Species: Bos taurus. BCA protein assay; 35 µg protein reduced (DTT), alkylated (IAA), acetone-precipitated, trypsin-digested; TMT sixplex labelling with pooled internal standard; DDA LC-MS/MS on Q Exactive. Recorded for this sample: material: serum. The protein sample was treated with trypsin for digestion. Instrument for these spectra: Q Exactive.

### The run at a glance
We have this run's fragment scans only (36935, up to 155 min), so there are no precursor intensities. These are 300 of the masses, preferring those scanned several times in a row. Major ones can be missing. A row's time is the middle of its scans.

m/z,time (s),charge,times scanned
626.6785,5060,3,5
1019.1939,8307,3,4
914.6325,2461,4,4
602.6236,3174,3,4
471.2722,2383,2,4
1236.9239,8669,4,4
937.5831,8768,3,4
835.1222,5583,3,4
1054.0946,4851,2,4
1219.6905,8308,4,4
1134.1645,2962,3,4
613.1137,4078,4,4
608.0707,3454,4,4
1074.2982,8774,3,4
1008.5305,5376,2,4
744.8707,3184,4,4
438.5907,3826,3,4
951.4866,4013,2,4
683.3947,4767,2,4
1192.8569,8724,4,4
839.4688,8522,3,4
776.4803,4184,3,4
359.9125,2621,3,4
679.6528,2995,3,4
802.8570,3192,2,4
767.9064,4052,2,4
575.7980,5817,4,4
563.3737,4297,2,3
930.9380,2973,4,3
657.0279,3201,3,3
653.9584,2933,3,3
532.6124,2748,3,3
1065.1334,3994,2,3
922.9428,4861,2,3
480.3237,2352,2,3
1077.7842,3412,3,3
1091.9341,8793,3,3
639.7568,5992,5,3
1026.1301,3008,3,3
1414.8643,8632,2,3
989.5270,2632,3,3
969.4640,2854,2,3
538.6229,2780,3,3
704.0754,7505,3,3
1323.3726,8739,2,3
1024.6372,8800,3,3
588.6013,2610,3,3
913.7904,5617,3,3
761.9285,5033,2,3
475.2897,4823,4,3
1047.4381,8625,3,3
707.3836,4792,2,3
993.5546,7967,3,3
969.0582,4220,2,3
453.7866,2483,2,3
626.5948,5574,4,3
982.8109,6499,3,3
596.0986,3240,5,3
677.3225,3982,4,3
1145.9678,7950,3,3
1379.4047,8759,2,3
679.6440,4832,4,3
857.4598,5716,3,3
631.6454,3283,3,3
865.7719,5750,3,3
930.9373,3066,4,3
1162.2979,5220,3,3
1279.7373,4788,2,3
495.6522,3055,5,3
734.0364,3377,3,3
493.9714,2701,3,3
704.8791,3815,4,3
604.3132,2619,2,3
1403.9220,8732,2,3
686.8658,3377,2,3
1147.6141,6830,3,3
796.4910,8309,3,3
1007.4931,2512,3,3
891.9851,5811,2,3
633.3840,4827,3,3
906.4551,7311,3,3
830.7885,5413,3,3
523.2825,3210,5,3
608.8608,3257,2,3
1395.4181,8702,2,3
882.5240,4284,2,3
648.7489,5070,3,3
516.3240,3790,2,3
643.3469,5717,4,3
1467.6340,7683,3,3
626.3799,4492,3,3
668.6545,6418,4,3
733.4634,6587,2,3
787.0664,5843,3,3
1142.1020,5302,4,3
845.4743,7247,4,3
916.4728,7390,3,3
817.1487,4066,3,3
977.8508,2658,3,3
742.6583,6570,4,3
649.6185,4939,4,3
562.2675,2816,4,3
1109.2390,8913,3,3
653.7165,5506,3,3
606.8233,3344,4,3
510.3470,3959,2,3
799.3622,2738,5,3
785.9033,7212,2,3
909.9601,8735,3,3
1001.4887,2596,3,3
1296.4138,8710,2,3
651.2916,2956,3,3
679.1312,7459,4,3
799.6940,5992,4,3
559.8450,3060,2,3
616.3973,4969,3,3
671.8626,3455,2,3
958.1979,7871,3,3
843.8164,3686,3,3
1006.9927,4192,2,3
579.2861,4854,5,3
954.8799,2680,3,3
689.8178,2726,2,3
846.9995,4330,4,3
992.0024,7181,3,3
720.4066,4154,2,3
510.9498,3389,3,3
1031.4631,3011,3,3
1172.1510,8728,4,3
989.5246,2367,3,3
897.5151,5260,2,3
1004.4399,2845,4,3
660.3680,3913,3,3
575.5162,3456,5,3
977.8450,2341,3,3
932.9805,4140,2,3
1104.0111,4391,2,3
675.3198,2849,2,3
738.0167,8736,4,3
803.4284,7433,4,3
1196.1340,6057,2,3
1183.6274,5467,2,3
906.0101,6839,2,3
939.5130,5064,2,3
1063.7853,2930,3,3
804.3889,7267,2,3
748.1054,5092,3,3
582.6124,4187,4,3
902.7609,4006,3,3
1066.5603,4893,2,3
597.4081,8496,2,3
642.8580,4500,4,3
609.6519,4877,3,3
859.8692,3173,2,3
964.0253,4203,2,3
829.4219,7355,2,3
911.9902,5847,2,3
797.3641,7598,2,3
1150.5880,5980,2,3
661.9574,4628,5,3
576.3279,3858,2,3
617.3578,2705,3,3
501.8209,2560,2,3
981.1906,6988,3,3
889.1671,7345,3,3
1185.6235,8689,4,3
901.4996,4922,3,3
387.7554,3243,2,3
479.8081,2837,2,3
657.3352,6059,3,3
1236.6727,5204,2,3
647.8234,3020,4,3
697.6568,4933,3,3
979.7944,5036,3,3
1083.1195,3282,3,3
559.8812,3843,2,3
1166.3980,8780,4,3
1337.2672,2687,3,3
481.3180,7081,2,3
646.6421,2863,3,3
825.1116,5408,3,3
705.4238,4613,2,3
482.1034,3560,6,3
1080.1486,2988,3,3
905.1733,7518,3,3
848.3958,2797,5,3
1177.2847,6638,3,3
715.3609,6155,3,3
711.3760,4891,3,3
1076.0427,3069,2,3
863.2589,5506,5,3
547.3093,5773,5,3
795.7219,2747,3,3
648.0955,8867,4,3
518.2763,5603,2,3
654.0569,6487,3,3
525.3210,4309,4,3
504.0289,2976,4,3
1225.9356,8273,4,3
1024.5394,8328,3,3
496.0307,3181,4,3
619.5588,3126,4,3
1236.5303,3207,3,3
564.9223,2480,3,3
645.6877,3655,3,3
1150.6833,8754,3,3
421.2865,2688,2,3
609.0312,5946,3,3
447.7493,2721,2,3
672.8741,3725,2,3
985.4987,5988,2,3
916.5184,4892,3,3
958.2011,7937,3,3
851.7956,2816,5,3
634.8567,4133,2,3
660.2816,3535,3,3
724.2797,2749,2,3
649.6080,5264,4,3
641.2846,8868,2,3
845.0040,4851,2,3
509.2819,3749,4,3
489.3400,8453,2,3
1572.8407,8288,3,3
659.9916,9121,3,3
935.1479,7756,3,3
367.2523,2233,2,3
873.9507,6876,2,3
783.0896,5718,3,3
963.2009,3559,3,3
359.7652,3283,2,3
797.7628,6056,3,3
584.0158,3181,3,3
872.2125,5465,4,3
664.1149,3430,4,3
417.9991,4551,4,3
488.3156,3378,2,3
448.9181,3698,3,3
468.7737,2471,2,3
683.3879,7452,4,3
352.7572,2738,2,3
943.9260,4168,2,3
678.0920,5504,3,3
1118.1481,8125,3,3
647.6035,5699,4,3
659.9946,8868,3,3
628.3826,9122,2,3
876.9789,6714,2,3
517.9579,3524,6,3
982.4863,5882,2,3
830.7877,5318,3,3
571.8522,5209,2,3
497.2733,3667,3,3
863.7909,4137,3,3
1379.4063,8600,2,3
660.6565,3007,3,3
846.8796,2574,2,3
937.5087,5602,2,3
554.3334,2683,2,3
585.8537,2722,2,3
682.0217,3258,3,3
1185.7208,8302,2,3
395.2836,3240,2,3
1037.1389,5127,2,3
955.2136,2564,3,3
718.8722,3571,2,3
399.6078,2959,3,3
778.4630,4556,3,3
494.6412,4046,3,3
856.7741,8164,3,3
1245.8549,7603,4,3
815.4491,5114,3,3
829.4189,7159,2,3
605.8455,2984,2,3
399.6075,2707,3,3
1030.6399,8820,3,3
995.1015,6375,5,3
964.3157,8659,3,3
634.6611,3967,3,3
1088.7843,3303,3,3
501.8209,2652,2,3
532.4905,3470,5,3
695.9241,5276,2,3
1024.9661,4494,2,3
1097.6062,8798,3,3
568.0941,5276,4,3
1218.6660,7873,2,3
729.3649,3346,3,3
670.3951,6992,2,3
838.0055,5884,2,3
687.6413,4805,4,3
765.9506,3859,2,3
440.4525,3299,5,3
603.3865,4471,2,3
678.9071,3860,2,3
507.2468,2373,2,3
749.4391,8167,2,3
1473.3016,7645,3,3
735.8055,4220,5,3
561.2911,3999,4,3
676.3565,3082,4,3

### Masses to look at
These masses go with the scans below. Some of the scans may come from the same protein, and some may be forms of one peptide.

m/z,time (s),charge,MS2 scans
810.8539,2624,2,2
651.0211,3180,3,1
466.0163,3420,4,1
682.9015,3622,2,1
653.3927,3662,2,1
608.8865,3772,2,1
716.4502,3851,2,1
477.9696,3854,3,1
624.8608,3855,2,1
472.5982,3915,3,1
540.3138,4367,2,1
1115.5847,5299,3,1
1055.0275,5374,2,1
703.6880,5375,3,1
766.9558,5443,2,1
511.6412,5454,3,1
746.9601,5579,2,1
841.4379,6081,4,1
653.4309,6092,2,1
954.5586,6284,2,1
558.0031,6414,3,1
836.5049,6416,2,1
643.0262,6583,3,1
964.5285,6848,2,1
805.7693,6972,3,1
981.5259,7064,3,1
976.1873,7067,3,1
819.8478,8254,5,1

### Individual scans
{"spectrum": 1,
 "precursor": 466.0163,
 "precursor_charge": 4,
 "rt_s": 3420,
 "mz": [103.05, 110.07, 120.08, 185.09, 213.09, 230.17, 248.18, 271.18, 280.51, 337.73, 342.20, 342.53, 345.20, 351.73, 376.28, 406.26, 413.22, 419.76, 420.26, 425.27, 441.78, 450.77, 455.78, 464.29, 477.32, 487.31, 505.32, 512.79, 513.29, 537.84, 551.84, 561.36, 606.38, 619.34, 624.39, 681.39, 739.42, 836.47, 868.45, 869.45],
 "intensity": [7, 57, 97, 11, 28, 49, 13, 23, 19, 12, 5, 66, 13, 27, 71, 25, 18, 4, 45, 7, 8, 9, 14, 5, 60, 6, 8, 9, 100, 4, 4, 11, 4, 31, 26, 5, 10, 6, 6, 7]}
Leading candidate: (tmt)-DK(tmt)HADPDFTK(tmt), 0.99
Fragment ions:
- 376.28: y1 +K(tmt)
- 477.32: y2 +T
- 624.39: y3 +F
- 739.42: y4 +D
- 836.47: y5 +P
- 345.20: b1 +(tmt)-D
- 351.73: b2²⁺ +K(tmt)
- 420.26: b3²⁺ +H
- 280.51: b3³⁺
- 455.78: b4²⁺ +A
- 513.29: b5²⁺ +D
- 342.53: b5³⁺
- 619.34: b7²⁺ +PD
- 413.22: b7³⁺
- 606.38: y3-H2O
- 185.09: internal DP-CO
- 213.09: internal DP
- 681.39: internal K(tmt)HAD
- 110.07: immonium H
- 120.08: immonium F
- 230.17: intact tag

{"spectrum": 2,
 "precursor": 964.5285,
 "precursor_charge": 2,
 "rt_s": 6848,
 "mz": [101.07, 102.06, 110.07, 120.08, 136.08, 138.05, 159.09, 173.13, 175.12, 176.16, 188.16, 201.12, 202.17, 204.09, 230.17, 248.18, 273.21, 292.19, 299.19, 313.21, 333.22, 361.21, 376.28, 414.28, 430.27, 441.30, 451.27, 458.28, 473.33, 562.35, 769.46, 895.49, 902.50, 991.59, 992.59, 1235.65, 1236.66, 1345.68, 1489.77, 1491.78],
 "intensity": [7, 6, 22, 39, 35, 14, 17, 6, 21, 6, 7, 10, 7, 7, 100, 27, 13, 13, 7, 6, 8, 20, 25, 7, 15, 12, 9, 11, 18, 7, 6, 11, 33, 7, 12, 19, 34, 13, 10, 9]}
Leading candidate: unknown

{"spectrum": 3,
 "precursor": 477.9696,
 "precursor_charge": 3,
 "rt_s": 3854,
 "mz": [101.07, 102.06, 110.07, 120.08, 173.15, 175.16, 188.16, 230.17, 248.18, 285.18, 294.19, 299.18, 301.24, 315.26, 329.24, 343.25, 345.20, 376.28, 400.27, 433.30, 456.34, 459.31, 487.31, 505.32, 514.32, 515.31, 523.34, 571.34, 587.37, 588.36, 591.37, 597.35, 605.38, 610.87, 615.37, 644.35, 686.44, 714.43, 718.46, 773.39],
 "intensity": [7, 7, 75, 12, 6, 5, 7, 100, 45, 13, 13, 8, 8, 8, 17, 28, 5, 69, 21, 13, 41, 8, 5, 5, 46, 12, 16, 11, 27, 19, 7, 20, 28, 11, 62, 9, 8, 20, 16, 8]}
Leading candidate: (tmt)-VANTVIQTK(tmt), 0.99
Fragment ions:
- 376.28: y1 +K(tmt)
- 605.38: y3 +QT
- 718.46: y4 +I
- 329.24: b1 +(tmt)-V
- 400.27: b2 +A
- 514.32: b3 +N
- 615.37: b4 +T
- 714.43: b5 +V
- 459.31: y2-H2O
- 587.37: y3-H2O
- 588.36: y3-NH3
- 294.19: y3-H2O²⁺
- 597.35: b4-H2O
- 301.24: a1
- 686.44: a5
- 101.07: immonium Q
- 230.17: intact tag

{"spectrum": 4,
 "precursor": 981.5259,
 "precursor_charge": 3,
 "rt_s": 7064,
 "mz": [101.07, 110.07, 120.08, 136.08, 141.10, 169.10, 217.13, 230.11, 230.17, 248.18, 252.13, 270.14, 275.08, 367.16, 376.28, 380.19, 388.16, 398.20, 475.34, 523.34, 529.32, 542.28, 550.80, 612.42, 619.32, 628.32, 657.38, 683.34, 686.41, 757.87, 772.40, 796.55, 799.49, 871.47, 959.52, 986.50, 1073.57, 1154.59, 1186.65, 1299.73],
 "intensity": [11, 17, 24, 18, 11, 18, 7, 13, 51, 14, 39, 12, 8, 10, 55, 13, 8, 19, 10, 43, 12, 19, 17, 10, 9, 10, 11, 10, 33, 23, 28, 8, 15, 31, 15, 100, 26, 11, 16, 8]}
Leading candidate: (tmt)-DALQDVDPATQM(ox)LLLNC(cam)LYFK(tmt), 0.90
Fragment ions:
- 376.28: y1 +K(tmt)
- 523.34: y2 +F
- 686.41: y3 +Y
- 799.49: y4 +L
- 959.52: y5 +C(cam)
- 1073.57: y6 +N
- 1186.65: y7 +L
- 1299.73: y8 +L
- 529.32: b3 +(tmt)-DAL
- 657.38: b4 +Q
- 772.40: b5 +D
- 871.47: b6 +V
- 986.50: b7 +D
- 1154.59: b9 +PA
- 141.10: internal PA-CO
- 169.10: internal PA
- 230.11: internal TQ
- 252.13: internal PAT-H2O
- 270.14: internal PAT
- 275.08: internal NC(cam)
- 388.16: internal LNC(cam)
- 398.20: internal PATQ
- 101.07: immonium Q
- 120.08: immonium F
- 136.08: immonium Y
- 230.17: intact tag

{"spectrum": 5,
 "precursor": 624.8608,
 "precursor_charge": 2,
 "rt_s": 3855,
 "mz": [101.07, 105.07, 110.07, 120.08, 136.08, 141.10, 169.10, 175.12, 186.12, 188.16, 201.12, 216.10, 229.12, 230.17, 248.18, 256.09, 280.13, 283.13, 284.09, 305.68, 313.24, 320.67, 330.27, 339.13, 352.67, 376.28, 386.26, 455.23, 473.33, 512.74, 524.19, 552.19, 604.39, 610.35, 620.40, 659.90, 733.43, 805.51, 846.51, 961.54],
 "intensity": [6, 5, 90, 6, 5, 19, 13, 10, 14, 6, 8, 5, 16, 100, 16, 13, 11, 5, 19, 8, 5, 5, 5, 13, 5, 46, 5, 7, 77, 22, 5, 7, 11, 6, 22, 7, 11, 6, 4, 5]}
Leading candidate: no reliable match

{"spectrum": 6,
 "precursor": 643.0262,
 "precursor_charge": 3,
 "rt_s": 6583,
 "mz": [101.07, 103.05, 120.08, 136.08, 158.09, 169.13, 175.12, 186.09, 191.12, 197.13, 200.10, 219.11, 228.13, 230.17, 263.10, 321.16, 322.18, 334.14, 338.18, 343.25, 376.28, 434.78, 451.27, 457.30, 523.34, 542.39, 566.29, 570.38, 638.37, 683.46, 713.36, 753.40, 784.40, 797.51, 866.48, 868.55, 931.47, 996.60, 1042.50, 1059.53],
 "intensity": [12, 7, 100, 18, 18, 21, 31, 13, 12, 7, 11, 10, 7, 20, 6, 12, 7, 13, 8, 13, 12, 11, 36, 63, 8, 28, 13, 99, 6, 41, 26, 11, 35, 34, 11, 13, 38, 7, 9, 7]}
Leading candidate: (tmt)-LNLLNAQFAFDLYR, 0.99
Fragment ions:
- 175.12: y1 +R
- 338.18: y2 +Y
- 451.27: y3 +L
- 566.29: y4 +D
- 713.36: y5 +F
- 784.40: y6 +A
- 931.47: y7 +F
- 1059.53: y8 +Q
- 343.25: b1 +(tmt)-L
- 457.30: b2 +N
- 570.38: b3 +L
- 683.46: b4 +L
- 797.51: b5 +N
- 868.55: b6 +A
- 996.60: b7 +Q
- 158.09: y1-NH3
- 321.16: y2-NH3
- 1042.50: y8-NH3
- 542.39: a3
- 186.09: internal NA
- 191.12: internal FA-CO
- 200.10: internal AQ
- 219.11: internal FA
- 228.13: internal NL
- 263.10: internal FD
- 334.14: internal AFD
- 101.07: immonium Q
- 120.08: immonium F
- 136.08: immonium Y
- 230.17: intact tag

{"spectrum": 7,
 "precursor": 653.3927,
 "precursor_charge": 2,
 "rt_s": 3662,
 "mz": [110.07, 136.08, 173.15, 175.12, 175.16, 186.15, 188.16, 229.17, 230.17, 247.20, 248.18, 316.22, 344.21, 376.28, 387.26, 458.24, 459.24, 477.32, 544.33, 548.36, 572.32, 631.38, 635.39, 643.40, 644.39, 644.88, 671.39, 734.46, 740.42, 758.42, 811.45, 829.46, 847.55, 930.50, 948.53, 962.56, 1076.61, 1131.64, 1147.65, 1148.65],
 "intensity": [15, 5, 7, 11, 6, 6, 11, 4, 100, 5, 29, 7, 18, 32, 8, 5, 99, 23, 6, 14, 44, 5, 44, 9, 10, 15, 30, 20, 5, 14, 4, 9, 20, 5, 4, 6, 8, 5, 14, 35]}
Leading candidate: (tmt)-NDLVSATK(tmt), 0.99
Fragment ions:
- 376.28: y1 +K(tmt)
- 477.32: y2 +T
- 548.36: y3 +A
- 635.39: y4 +S
- 734.46: y5 +V
- 847.55: y6 +L
- 962.56: y7 +D
- 344.21: b1 +(tmt)-N
- 459.24: b2 +D
- 572.32: b3 +L
- 671.39: b4 +V
- 758.42: b5 +S
- 829.46: b6 +A
- 740.42: b5-H2O
- 811.45: b6-H2O
- 316.22: a1
- 544.33: a3
- 643.40: a4
- 644.39: precursor-H2O²⁺
- 644.88: precursor-NH3²⁺
- 230.17: intact tag

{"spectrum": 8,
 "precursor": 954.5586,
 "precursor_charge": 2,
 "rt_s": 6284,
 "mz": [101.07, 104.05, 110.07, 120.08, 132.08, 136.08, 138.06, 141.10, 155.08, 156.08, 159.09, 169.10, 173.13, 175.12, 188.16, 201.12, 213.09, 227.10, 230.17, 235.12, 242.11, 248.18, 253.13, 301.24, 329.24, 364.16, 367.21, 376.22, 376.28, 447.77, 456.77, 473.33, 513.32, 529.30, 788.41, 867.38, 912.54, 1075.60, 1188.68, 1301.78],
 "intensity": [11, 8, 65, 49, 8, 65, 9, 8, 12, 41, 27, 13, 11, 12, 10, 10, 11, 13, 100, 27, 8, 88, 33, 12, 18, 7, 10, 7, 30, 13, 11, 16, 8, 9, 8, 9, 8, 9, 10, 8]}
Leading candidate: (tmt)-VPLSANTYLLLIQPH, 0.99
Fragment ions:
- 156.08: y1 +H
- 253.13: y2 +P
- 329.24: b1 +(tmt)-V
- 912.54: b7
- 1075.60: b8 +Y
- 1188.68: b9 +L
- 1301.78: b10 +L
- 235.12: y2-H2O
- 364.16: y3-NH3
- 301.24: a1
- 101.07: immonium Q
- 110.07: immonium H
- 136.08: immonium Y
- 230.17: intact tag

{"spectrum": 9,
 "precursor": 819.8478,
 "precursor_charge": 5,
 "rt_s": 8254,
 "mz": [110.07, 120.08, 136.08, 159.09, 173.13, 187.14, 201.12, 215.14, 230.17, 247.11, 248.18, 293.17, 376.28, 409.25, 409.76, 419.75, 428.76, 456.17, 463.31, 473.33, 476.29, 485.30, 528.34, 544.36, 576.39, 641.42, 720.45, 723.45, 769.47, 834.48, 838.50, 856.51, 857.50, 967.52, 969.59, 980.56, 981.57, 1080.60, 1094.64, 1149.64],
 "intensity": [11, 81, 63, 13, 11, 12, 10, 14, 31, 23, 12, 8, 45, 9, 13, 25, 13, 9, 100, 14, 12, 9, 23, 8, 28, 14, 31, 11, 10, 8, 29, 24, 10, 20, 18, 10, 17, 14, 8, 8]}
Leading candidate: (tmt)-LGQLQSIITATSANAELVLETLAEM(ox)DGLEDFLSK(tmt), 0.90
Fragment ions:
- 376.28: y1 +K(tmt)
- 463.31: y2 +S
- 576.39: y3 +L
- 723.45: y4 +F
- 838.50: y5 +D
- 419.75: y5²⁺
- 967.52: y6 +E
- 1080.60: y7 +L
- 528.34: b3 +(tmt)-LGQ
- 641.42: b4 +L
- 769.47: b5 +Q
- 856.51: b6 +S
- 969.59: b7 +I
- 173.13: internal SI-CO
- 187.14: internal IT-CO
- 201.12: internal SI
- 215.14: internal IT
- 120.08: immonium F
- 230.17: intact tag

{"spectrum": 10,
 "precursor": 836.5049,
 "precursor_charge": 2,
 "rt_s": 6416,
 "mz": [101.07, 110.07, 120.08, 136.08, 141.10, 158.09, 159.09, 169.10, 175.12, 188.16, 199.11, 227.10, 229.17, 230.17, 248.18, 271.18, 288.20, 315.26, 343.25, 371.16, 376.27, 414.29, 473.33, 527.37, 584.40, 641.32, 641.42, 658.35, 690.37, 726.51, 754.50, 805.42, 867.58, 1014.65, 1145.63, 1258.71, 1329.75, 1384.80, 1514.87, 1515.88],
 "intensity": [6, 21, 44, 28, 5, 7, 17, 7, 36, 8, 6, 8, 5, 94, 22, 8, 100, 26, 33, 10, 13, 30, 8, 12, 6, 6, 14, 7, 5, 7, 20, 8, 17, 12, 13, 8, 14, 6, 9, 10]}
Leading candidate: (tmt)-IALGGLLFPASDLR, 0.99
Fragment ions:
- 175.12: y1 +R
- 288.20: y2 +L
- 658.35: y6
- 805.42: y7 +F
- 1145.63: y11
- 1258.71: y12 +L
- 1329.75: y13 +A
- 343.25: b1 +(tmt)-I
- 414.29: b2 +A
- 527.37: b3 +L
- 584.40: b4 +G
- 641.42: b5 +G
- 754.50: b6 +L
- 867.58: b7 +L
- 1014.65: b8 +F
- 1384.80: b12
- 158.09: y1-NH3
- 271.18: y2-NH3
- 641.32: y6-NH3
- 315.26: a1
- 726.51: a6
- 141.10: internal PA-CO
- 169.10: internal PA
- 371.16: internal PASD
- 120.08: immonium F
- 230.17: intact tag

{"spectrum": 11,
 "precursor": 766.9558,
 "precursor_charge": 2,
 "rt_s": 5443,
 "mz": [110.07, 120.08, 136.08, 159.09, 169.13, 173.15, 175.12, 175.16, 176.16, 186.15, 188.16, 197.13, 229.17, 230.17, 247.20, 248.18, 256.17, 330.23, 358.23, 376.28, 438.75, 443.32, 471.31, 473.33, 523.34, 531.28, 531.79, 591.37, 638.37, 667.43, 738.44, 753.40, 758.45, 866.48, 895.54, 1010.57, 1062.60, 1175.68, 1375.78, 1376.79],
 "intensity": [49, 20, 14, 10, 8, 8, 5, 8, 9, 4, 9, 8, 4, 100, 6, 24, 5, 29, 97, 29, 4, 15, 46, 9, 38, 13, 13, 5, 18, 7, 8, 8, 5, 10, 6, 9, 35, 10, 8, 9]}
Leading candidate: (tmt)-QLPVLDDFK(tmt), 0.99
Fragment ions:
- 376.28: y1 +K(tmt)
- 523.34: y2 +F
- 638.37: y3 +D
- 753.40: y4 +D
- 866.48: y5 +L
- 1062.60: y7 +PV
- 1175.68: y8 +L
- 358.23: b1 +(tmt)-Q
- 471.31: b2 +L
- 667.43: b4 +PV
- 895.54: b6 +LD
- 1010.57: b7 +D
- 330.23: a1
- 443.32: a2
- 758.45: precursor-NH3²⁺
- 169.13: internal PV-CO
- 197.13: internal PV
- 120.08: immonium F
- 230.17: intact tag

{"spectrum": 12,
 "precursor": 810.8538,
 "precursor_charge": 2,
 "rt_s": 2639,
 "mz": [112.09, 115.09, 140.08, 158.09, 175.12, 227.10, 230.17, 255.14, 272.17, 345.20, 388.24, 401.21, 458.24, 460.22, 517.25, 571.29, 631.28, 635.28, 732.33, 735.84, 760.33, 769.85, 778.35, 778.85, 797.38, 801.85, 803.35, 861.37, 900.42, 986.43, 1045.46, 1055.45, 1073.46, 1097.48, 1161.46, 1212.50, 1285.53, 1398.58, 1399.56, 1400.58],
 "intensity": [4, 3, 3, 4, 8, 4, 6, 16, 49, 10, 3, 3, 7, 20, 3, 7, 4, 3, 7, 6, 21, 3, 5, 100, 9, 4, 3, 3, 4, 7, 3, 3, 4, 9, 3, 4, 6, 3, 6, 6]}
Leading candidate: (tmt)-DDGGGEPESM(ox)EPR, 0.99
Fragment ions:
- 175.12: y1 +R
- 272.17: y2 +P
- 401.21: y3 +E
- 635.28: y5 +SM(ox)
- 861.37: y7 +PE
- 345.20: b1 +(tmt)-D
- 460.22: b2 +D
- 517.25: b3 +G
- 631.28: b5 +GG
- 760.33: b6 +E
- 986.43: b8 +PE
- 1073.46: b9 +S
- 158.09: y1-NH3
- 255.14: y2-NH3
- 571.29: y5-CH4SO
- 797.38: y7-CH4SO
- 1097.48: y11-CH4SO
- 1055.45: b9-H2O
- 1285.53: b11-CH4SO
- 732.33: a6
- 1045.46: a9
- 778.85: precursor-CH4SO²⁺
- 801.85: precursor-H2O²⁺
- 227.10: internal EP
- 112.09: immonium R-NH3
- 230.17: intact tag

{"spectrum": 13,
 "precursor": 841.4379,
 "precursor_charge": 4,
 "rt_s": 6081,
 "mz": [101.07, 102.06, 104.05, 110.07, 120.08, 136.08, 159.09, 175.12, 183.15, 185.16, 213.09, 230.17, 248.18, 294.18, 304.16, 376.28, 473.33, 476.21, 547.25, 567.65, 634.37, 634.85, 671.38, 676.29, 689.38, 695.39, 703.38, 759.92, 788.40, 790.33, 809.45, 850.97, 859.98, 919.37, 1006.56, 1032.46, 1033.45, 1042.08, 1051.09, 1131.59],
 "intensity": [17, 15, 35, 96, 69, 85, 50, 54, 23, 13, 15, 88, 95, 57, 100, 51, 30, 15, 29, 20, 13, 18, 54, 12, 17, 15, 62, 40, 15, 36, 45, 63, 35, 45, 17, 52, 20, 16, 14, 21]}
Leading candidate: (tmt)-TILQMSLDHHIVTPLTAMVIENEAGDER, 0.99
Fragment ions:
- 175.12: y1 +R
- 304.16: y2 +E
- 476.21: y4 +GD
- 547.25: y5 +A
- 676.29: y6 +E
- 790.33: y7 +N
- 919.37: y8 +E
- 1032.46: y9 +I
- 634.85: b9²⁺
- 703.38: b10²⁺ +H
- 759.92: b11²⁺ +I
- 809.45: b12²⁺ +V
- 859.98: b13²⁺ +T
- 1051.09: b17²⁺
- 850.97: b13-H2O²⁺
- 1006.56: b16-H2O²⁺
- 1042.08: b17-H2O²⁺
- 101.07: immonium Q
- 102.06: immonium E
- 104.05: immonium M
- 110.07: immonium H
- 230.17: intact tag

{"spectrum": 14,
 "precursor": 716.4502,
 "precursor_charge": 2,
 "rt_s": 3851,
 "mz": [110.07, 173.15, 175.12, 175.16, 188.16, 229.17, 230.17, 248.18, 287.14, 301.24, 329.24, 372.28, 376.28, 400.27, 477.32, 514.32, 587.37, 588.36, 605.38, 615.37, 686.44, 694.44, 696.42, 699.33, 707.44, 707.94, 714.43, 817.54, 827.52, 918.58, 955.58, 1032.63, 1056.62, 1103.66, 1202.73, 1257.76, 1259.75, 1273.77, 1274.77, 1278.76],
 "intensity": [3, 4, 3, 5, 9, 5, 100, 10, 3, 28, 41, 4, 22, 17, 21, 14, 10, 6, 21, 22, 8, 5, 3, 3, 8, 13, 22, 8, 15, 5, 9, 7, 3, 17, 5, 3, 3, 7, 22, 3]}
Same neutral mass as scan 3, at another charge and at about the same time. Shared peaks include that scan's b1, b2, b3, b4, b5, y1 and y3.
Leading candidate: (tmt)-VANTVIQTK(tmt), 0.99
Fragment ions:
- 376.28: y1 +K(tmt)
- 477.32: y2 +T
- 605.38: y3 +Q
- 817.54: y5 +VI
- 918.58: y6 +T
- 1032.63: y7 +N
- 1103.66: y8 +A
- 329.24: b1 +(tmt)-V
- 400.27: b2 +A
- 514.32: b3 +N
- 615.37: b4 +T
- 714.43: b5 +V
- 827.52: b6 +I
- 955.58: b7 +Q
- 1056.62: b8 +T
- 587.37: y3-H2O
- 588.36: y3-NH3
- 696.42: b5-H2O
- 301.24: a1
- 372.28: a2
- 686.44: a5
- 707.44: precursor-H2O²⁺
- 707.94: precursor-NH3²⁺
- 287.14: internal ANT
- 230.17: intact tag

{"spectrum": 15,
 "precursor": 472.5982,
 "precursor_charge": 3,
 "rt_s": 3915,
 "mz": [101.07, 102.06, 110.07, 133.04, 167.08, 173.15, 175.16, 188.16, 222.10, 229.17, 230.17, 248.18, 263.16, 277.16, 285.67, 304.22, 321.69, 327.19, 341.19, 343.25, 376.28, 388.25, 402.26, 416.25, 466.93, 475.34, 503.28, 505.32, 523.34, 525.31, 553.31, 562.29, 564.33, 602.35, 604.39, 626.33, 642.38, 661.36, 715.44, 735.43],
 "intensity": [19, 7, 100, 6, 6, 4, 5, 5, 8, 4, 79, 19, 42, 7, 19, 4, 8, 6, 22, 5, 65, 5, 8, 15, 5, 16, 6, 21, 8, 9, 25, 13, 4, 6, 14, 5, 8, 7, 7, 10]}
Leading candidate: (tmt)-WHQMEVK(tmt), 0.99
Fragment ions:
- 376.28: y1 +K(tmt)
- 475.34: y2 +V
- 604.39: y3 +E
- 735.43: y4 +M
- 416.25: b1 +(tmt)-W
- 553.31: b2 +H
- 277.16: b2²⁺
- 341.19: b3²⁺ +Q
- 388.25: a1
- 525.31: a2
- 466.93: precursor-NH3³⁺
- 101.07: immonium Q
- 102.06: immonium E
- 110.07: immonium H
- 230.17: intact tag

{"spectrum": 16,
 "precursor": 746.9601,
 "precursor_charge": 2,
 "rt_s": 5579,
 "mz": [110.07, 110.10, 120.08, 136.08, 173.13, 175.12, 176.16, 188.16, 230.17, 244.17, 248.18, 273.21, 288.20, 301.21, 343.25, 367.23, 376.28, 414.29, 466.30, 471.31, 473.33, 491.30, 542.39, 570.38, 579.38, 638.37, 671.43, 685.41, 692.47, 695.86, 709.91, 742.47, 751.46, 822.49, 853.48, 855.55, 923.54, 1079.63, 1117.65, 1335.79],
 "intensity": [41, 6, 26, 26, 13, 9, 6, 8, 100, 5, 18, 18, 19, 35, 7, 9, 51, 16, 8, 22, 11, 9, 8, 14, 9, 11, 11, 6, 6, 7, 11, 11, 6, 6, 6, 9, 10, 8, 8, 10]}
Leading candidate: (tmt)-ALGVTALFDK(tmt), 0.99
Fragment ions:
- 376.28: y1 +K(tmt)
- 491.30: y2 +D
- 638.37: y3 +F
- 751.46: y4 +L
- 822.49: y5 +A
- 923.54: y6 +T
- 1079.63: y8 +GV
- 301.21: b1 +(tmt)-A
- 414.29: b2 +L
- 471.31: b3 +G
- 570.38: b4 +V
- 671.43: b5 +T
- 742.47: b6 +A
- 855.55: b7 +L
- 1117.65: b9 +FD
- 273.21: a1
- 542.39: a4
- 120.08: immonium F
- 230.17: intact tag

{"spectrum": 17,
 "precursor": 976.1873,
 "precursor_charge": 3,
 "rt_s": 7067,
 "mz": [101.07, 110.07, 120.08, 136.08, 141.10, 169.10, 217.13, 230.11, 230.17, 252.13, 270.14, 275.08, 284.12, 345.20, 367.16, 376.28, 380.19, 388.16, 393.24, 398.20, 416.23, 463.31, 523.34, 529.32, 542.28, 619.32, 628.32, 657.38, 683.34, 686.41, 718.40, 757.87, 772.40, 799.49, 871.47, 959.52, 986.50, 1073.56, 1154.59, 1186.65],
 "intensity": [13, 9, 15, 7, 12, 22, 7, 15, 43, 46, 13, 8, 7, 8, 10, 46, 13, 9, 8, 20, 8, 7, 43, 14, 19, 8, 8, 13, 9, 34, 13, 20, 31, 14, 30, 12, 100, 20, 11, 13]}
Compared with scan 4, this peptide measures about 16.02 Da lighter. The peaks in common include scan 4's b9, y1, y2, y3, y4, y5, y6 and y7.
Leading candidate: (tmt)-DALQDVDPATQMLLLNC(cam)LYFK(tmt), 0.99
Fragment ions:
- 376.28: y1 +K(tmt)
- 523.34: y2 +F
- 686.41: y3 +Y
- 799.49: y4 +L
- 959.52: y5 +C(cam)
- 1073.56: y6 +N
- 1186.65: y7 +L
- 345.20: b1 +(tmt)-D
- 416.23: b2 +A
- 529.32: b3 +L
- 657.38: b4 +Q
- 772.40: b5 +D
- 871.47: b6 +V
- 986.50: b7 +D
- 1154.59: b9 +PA
- 141.10: internal PA-CO
- 169.10: internal PA
- 230.11: internal TQ
- 252.13: internal PAT-H2O
- 270.14: internal PAT
- 275.08: internal NC(cam)
- 284.12: internal DPA
- 388.16: internal LNC(cam)
- 398.20: internal PATQ
- 101.07: immonium Q
- 120.08: immonium F
- 136.08: immonium Y
- 230.17: intact tag

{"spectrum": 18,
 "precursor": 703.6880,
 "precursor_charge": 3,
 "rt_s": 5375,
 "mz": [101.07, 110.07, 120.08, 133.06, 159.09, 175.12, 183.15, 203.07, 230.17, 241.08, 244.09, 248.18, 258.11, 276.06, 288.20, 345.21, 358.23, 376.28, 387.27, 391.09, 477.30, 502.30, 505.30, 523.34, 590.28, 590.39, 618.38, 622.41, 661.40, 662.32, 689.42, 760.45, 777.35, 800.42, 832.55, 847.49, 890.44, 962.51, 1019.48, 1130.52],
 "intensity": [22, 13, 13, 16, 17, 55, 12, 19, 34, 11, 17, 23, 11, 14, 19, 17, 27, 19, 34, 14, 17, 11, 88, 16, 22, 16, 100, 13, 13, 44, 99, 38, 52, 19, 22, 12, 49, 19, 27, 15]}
Leading candidate: (tmt)-GAFLAASDQELDC(cam)DVLR, 0.99
Fragment ions:
- 175.12: y1 +R
- 288.20: y2 +L
- 387.27: y3 +V
- 502.30: y4 +D
- 662.32: y5 +C(cam)
- 777.35: y6 +D
- 890.44: y7 +L
- 1019.48: y8 +E
- 358.23: b2 +(tmt)-GA
- 505.30: b3 +F
- 618.38: b4 +L
- 689.42: b5 +A
- 760.45: b6 +A
- 847.49: b7 +S
- 962.51: b8 +D
- 1130.52: y9-NH3
- 477.30: a3
- 590.39: a4
- 203.07: internal SD
- 244.09: internal DQ
- 258.11: internal QE
- 276.06: internal DC(cam)
- 391.09: internal DC(cam)D
- 101.07: immonium Q
- 120.08: immonium F
- 230.17: intact tag

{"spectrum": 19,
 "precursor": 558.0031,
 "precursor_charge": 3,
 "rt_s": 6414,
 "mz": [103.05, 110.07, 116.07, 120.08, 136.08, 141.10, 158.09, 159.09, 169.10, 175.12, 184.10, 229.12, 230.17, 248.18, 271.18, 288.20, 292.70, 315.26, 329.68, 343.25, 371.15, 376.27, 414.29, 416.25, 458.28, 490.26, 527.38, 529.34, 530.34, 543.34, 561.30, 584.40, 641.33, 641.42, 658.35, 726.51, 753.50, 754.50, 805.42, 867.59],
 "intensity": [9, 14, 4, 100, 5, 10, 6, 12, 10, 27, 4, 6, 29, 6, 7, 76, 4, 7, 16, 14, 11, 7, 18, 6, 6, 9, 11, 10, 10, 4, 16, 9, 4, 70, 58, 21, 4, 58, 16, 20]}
Same neutral mass as scan 10, at another charge and at about the same time. Shared peaks include scan 10's b4, b5, b6, b7, y1, y2, y6 and y7.
Leading candidate: (tmt)-IALGGLLFPASDLR, 0.99
Fragment ions:
- 175.12: y1 +R
- 288.20: y2 +L
- 490.26: y4 +SD
- 561.30: y5 +A
- 658.35: y6 +P
- 329.68: y6²⁺
- 805.42: y7 +F
- 343.25: b1 +(tmt)-I
- 414.29: b2 +A
- 527.38: b3 +L
- 584.40: b4 +G
- 641.42: b5 +G
- 754.50: b6 +L
- 867.59: b7 +L
- 158.09: y1-NH3
- 271.18: y2-NH3
- 641.33: y6-NH3
- 315.26: a1
- 726.51: a6
- 141.10: internal PA-CO
- 169.10: internal PA
- 229.12: internal DL
- 371.15: internal PASD
- 120.08: immonium F
- 230.17: intact tag

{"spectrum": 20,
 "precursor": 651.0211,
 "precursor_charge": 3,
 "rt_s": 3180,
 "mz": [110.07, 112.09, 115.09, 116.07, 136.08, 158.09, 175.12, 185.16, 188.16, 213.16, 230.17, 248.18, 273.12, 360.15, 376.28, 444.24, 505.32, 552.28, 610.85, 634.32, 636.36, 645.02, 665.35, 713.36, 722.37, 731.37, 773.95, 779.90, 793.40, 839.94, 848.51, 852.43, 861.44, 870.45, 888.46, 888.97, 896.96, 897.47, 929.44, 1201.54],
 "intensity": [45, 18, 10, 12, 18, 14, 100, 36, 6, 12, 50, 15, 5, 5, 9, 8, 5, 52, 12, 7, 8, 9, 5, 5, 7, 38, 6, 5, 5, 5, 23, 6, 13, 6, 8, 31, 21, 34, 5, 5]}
Leading candidate: VIYK(tmt)DSERPSGISDR, 0.90
Fragment ions:
- 175.12: y1 +R
- 634.32: y6
- 731.37: y7 +P
- 444.24: y8²⁺ +R
- 552.28: y10²⁺ +SE
- 213.16: b2 +VI
- 848.51: b5 +YK(tmt)D
- 610.85: b8²⁺ +SER
- 888.97: b14²⁺
- 158.09: y1-NH3
- 273.12: y2-NH3
- 360.15: y3-NH3
- 713.36: y7-H2O
- 870.45: y8-NH3
- 1201.54: y11-NH3
- 779.90: y12-NH3²⁺
- 861.44: y13-NH3²⁺
- 185.16: a2
- 645.02: precursor-H2O³⁺
- 636.36: internal YK(tmt)D
- 112.09: immonium R-NH3
- 136.08: immonium Y
- 230.17: intact tag

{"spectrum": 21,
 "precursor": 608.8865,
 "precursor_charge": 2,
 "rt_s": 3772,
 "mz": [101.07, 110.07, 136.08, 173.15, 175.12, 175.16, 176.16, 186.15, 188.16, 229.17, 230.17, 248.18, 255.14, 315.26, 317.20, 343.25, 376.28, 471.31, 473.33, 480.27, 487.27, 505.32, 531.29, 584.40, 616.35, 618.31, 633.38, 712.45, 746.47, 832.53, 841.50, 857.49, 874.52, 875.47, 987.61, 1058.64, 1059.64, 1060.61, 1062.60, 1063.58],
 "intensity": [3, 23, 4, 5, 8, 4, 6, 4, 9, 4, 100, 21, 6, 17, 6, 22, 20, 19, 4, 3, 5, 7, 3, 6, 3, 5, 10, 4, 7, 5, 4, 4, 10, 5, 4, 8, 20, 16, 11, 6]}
Leading candidate: (tmt)-LQAAVEK(tmt), 0.30; (tmt)-IQALGEK(tmt), 0.20; (tmt)-LAGLEQK(tmt), 0.10
Fragment ions (best match):
- 376.28: y1 +K(tmt)
- 505.32: y2 +E
- 746.47: y5 +AAV
- 874.52: y6 +Q
- 343.25: b1 +(tmt)-L
- 471.31: b2 +Q
- 712.45: b5 +AAV
- 841.50: b6 +E
- 857.49: y6-NH3
- 315.26: a1
- 101.07: immonium Q
- 230.17: intact tag

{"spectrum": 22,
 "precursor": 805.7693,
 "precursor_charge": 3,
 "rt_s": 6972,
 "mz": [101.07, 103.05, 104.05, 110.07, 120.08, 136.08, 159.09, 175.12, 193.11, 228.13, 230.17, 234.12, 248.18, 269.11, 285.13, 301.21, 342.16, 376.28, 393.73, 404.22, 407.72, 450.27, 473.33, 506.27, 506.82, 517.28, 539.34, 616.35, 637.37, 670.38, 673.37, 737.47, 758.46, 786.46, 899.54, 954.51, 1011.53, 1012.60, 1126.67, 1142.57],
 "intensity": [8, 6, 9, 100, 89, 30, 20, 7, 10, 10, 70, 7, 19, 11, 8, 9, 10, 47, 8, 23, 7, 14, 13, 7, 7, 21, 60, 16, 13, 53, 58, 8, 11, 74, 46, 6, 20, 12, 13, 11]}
Leading candidate: (tmt)-ASEVGLLLNFMGFHMYK(tmt), 0.99
Fragment ions:
- 376.28: y1 +K(tmt)
- 539.34: y2 +Y
- 670.38: y3 +M
- 404.22: y4²⁺ +H
- 954.51: y5 +F
- 1011.53: y6 +G
- 506.27: y6²⁺
- 1142.57: y7 +M
- 301.21: b1 +(tmt)-A
- 517.28: b3 +SE
- 616.35: b4 +V
- 673.37: b5 +G
- 786.46: b6 +L
- 899.54: b7 +L
- 1126.67: b9 +LN
- 758.46: a6
- 228.13: internal LN
- 269.11: internal HM
- 285.13: internal FH
- 342.16: internal GFH
- 104.05: immonium M
- 110.07: immonium H
- 120.08: immonium F
- 136.08: immonium Y
- 230.17: intact tag

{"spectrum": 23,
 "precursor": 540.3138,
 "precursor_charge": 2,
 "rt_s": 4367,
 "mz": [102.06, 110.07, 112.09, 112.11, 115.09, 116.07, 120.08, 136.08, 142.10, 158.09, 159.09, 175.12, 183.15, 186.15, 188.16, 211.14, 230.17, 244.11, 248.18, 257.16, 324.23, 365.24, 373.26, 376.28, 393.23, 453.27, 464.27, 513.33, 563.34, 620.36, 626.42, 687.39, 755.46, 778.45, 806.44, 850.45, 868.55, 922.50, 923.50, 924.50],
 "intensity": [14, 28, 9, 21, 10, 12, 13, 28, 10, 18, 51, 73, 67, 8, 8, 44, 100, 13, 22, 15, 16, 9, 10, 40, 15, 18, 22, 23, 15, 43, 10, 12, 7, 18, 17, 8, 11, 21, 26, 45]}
Leading candidate: (tmt)-YAVGWVR, 0.99
Fragment ions:
- 175.12: y1 +R
- 687.39: y6
- 393.23: b1 +(tmt)-Y
- 464.27: b2 +A
- 563.34: b3 +V
- 620.36: b4 +G
- 806.44: b5 +W
- 158.09: y1-NH3
- 257.16: y2-NH3
- 365.24: a1
- 778.45: a5
- 112.09: immonium R-NH3
- 136.08: immonium Y
- 159.09: immonium W
- 230.17: intact tag

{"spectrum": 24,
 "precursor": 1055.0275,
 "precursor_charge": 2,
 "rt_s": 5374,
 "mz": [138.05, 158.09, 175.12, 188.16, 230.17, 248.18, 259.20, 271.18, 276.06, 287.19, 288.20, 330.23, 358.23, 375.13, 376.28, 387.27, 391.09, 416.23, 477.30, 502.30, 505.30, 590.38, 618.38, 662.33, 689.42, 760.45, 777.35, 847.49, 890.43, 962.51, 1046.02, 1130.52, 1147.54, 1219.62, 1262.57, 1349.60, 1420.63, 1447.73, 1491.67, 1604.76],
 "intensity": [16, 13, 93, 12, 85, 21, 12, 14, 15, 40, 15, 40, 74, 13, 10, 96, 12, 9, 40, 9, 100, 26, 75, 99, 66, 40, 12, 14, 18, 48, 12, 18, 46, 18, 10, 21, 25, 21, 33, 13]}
Same neutral mass as scan 18, in a different charge state and at about the same time. Shared peaks include that scan's b8, y1, y2, y3, y4, y5, y6 and y7.
Leading candidate: (tmt)-GAFLAASDQELDC(cam)DVLR, 0.99
Fragment ions:
- 175.12: y1 +R
- 288.20: y2 +L
- 387.27: y3 +V
- 502.30: y4 +D
- 662.33: y5 +C(cam)
- 777.35: y6 +D
- 890.43: y7 +L
- 1147.54: y9 +QE
- 1262.57: y10 +D
- 1349.60: y11 +S
- 1420.63: y12 +A
- 1491.67: y13 +A
- 1604.76: y14 +L
- 287.19: b1 +(tmt)-G
- 358.23: b2 +A
- 505.30: b3 +F
- 618.38: b4 +L
- 689.42: b5 +A
- 760.45: b6 +A
- 847.49: b7 +S
- 962.51: b8 +D
- 1219.62: b10 +QE
- 1447.73: b12 +LD
- 158.09: y1-NH3
- 271.18: y2-NH3
- 1130.52: y9-NH3
- 259.20: a1
- 330.23: a2
- 477.30: a3
- 590.38: a4
- 1046.02: precursor-H2O²⁺
- 276.06: internal DC(cam)
- 375.13: internal C(cam)DV
- 391.09: internal DC(cam)D
- 230.17: intact tag

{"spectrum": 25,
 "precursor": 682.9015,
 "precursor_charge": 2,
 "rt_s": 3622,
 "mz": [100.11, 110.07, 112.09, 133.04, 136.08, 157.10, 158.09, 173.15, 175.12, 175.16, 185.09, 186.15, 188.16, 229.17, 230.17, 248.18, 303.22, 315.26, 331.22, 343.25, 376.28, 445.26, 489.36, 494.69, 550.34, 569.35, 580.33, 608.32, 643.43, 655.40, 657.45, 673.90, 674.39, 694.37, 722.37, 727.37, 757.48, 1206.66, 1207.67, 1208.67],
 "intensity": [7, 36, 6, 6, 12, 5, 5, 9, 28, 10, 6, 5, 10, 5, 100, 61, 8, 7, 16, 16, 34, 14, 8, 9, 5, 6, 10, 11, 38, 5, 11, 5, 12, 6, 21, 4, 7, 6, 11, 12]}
Leading candidate: (tmt)-ASGQVM(ox)GLK(tmt), 0.35
Fragment ions:
- 376.28: y1 +K(tmt)
- 489.36: y2 +L
- 445.26: b3 +(tmt)-ASG
- 673.90: precursor-H2O²⁺
- 674.39: precursor-NH3²⁺
- 230.17: intact tag

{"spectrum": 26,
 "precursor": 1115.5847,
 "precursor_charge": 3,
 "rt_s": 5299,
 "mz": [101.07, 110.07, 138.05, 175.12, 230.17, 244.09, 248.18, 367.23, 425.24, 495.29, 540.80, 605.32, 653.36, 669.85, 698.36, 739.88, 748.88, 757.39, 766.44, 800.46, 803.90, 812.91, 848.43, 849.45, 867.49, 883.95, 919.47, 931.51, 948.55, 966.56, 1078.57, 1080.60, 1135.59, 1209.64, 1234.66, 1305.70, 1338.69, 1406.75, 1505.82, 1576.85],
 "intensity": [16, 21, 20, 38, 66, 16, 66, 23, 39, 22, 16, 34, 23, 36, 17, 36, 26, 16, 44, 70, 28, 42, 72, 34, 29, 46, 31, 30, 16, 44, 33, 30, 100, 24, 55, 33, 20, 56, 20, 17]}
Leading candidate: (tmt)-HQGTITVNEEGTQAAAVTAVGFMPLSTQVR with an M+2 precursor, 0.99
Fragment ions:
- 175.12: y1 +R
- 800.46: y7
- 931.51: y8 +M
- 1078.57: y9 +F
- 1135.59: y10 +G
- 1234.66: y11 +V
- 1305.70: y12 +A
- 1406.75: y13 +T
- 1505.82: y14 +V
- 1576.85: y15 +A
- 367.23: b1 +(tmt)-H
- 495.29: b2 +Q
- 653.36: b4 +GT
- 766.44: b5 +I
- 867.49: b6 +T
- 966.56: b7 +V
- 1080.60: b8 +N
- 540.80: b8²⁺
- 1209.64: b9 +E
- 605.32: b9²⁺
- 1338.69: b10 +E
- 669.85: b10²⁺
- 698.36: b11²⁺ +G
- 748.88: b12²⁺ +T
- 812.91: b13²⁺ +Q
- 848.43: b14²⁺ +A
- 883.95: b15²⁺ +A
- 919.47: b16²⁺ +A
- 425.24: b6-H2O²⁺
- 948.55: b7-H2O
- 739.88: b12-H2O²⁺
- 803.90: b13-H2O²⁺
- 244.09: internal NE
- 101.07: immonium Q
- 110.07: immonium H
- 230.17: intact tag

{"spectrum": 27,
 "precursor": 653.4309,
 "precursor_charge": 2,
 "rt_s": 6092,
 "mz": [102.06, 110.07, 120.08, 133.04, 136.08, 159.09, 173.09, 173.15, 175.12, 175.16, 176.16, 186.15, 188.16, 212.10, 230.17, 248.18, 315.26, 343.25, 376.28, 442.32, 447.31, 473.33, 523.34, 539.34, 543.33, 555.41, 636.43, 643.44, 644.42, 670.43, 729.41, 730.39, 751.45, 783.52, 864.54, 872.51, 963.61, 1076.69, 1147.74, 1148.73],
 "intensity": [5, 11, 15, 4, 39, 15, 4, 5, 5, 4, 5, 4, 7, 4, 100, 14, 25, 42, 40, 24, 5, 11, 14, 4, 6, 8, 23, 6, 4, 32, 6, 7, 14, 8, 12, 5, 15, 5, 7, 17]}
Leading candidate: (tmt)-IVIDLFK(tmt), 0.99
Fragment ions:
- 376.28: y1 +K(tmt)
- 523.34: y2 +F
- 636.43: y3 +L
- 751.45: y4 +D
- 864.54: y5 +I
- 963.61: y6 +V
- 343.25: b1 +(tmt)-I
- 442.32: b2 +V
- 555.41: b3 +I
- 670.43: b4 +D
- 783.52: b5 +L
- 315.26: a1
- 120.08: immonium F
- 230.17: intact tag

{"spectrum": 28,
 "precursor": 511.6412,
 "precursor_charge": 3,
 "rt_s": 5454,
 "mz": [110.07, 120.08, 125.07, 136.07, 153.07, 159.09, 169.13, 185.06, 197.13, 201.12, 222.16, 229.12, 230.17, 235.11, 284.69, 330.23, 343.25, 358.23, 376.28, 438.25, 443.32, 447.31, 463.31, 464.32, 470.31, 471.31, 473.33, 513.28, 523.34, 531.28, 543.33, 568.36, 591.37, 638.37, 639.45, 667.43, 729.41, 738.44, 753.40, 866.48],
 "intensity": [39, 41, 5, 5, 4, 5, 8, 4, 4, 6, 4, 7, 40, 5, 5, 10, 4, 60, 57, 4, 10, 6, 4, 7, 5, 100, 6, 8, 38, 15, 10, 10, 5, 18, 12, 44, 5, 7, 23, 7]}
Same neutral mass as scan 11, in a different charge state and at about the same time. The peaks in common include scan 11's b1, b2, b4, y1, y2, y3, y4 and y5.
Leading candidate: (tmt)-QLPVLDDFK(tmt), 0.99
Fragment ions:
- 376.28: y1 +K(tmt)
- 523.34: y2 +F
- 638.37: y3 +D
- 753.40: y4 +D
- 866.48: y5 +L
- 358.23: b1 +(tmt)-Q
- 471.31: b2 +L
- 568.36: b3 +P
- 667.43: b4 +V
- 330.23: a1
- 443.32: a2
- 169.13: internal PV-CO
- 197.13: internal PV
- 201.12: internal LD-CO
- 229.12: internal LD
- 120.08: immonium F
- 230.17: intact tag

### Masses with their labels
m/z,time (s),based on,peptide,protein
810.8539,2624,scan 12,(tmt)-DDGGGEPESM(ox)EPR,SERPIND1
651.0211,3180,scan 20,VIYK(tmt)DSERPSGISDR,Ig-like domain-containing protein (A0AAA9SGJ8)
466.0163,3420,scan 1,(tmt)-DK(tmt)HADPDFTK(tmt),ITIH2
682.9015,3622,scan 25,(tmt)-ASGQVM(ox)GLK(tmt) (only a guess),-
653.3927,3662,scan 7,(tmt)-NDLVSATK(tmt),ITIH2
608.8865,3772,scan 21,(tmt)-LQAAVEK(tmt) (only a guess),-
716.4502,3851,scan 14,(tmt)-VANTVIQTK(tmt),ITIH2
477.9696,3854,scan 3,(tmt)-VANTVIQTK(tmt),ITIH2
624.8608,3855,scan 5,unknown,-
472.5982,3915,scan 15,(tmt)-WHQMEVK(tmt),SHBG
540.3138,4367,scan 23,(tmt)-YAVGWVR,Ig heavy chain variable region (A0A6B9SDY5)
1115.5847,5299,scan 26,(tmt)-HQGTITVNEEGTQAAAVTAVGFMPLSTQVR with an M+2 precursor,SERPIND1
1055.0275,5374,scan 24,(tmt)-GAFLAASDQELDC(cam)DVLR,SERPIND1
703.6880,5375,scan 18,(tmt)-GAFLAASDQELDC(cam)DVLR,SERPIND1
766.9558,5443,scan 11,(tmt)-QLPVLDDFK(tmt),SERPIND1
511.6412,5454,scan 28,(tmt)-QLPVLDDFK(tmt),SERPIND1
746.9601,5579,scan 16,(tmt)-ALGVTALFDK(tmt),SERPIND1
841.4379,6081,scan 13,(tmt)-TILQMSLDHHIVTPLTAMVIENEAGDER,ITIH2
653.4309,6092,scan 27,(tmt)-IVIDLFK(tmt),SERPIND1
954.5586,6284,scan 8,(tmt)-VPLSANTYLLLIQPH,AGT
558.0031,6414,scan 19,(tmt)-IALGGLLFPASDLR,SHBG
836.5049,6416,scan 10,(tmt)-IALGGLLFPASDLR,SHBG
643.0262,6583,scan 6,(tmt)-LNLLNAQFAFDLYR,SERPIND1
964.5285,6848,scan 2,unknown,-
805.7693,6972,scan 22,(tmt)-ASEVGLLLNFMGFHMYK(tmt),AGT
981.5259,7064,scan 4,(tmt)-DALQDVDPATQM(ox)LLLNC(cam)LYFK(tmt),SERPIND1
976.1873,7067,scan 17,(tmt)-DALQDVDPATQMLLLNC(cam)LYFK(tmt),SERPIND1
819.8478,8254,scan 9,(tmt)-LGQLQSIITATSANAELVLETLAEM(ox)DGLEDFLSK(tmt),ITIH2

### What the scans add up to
- Scans 1, 3, 7, 9, 13 and 14: 5 peptides of Inter-alpha-trypsin inhibitor heavy chain 2 (ITIH2, A0AAA9RW75). These scans cover residues 158-166, 433-440, 611-654 and 684-711 of its 1019 residues.
- Scans 4, 6, 11, 12, 16, 17, 18, 24, 26, 27 and 28: 8 peptides of Serpin family D member 1 (SERPIND1, F6R4P6). These scans cover residues 98-110, 193-206, 296-304, 343-363, 397-413, 478-487 and 499-535 of its 566 residues.
- Scans 8 and 22: 2 peptides of Angiotensinogen (AGT, P01017). These scans cover residues 94-110 and 325-339 of its 476 residues.
- Scans 10, 15 and 19: 2 peptides of Sex hormone-binding globulin (SHBG, F6PWN7). These scans cover residues 152-158 and 193-206 of its 425 residues.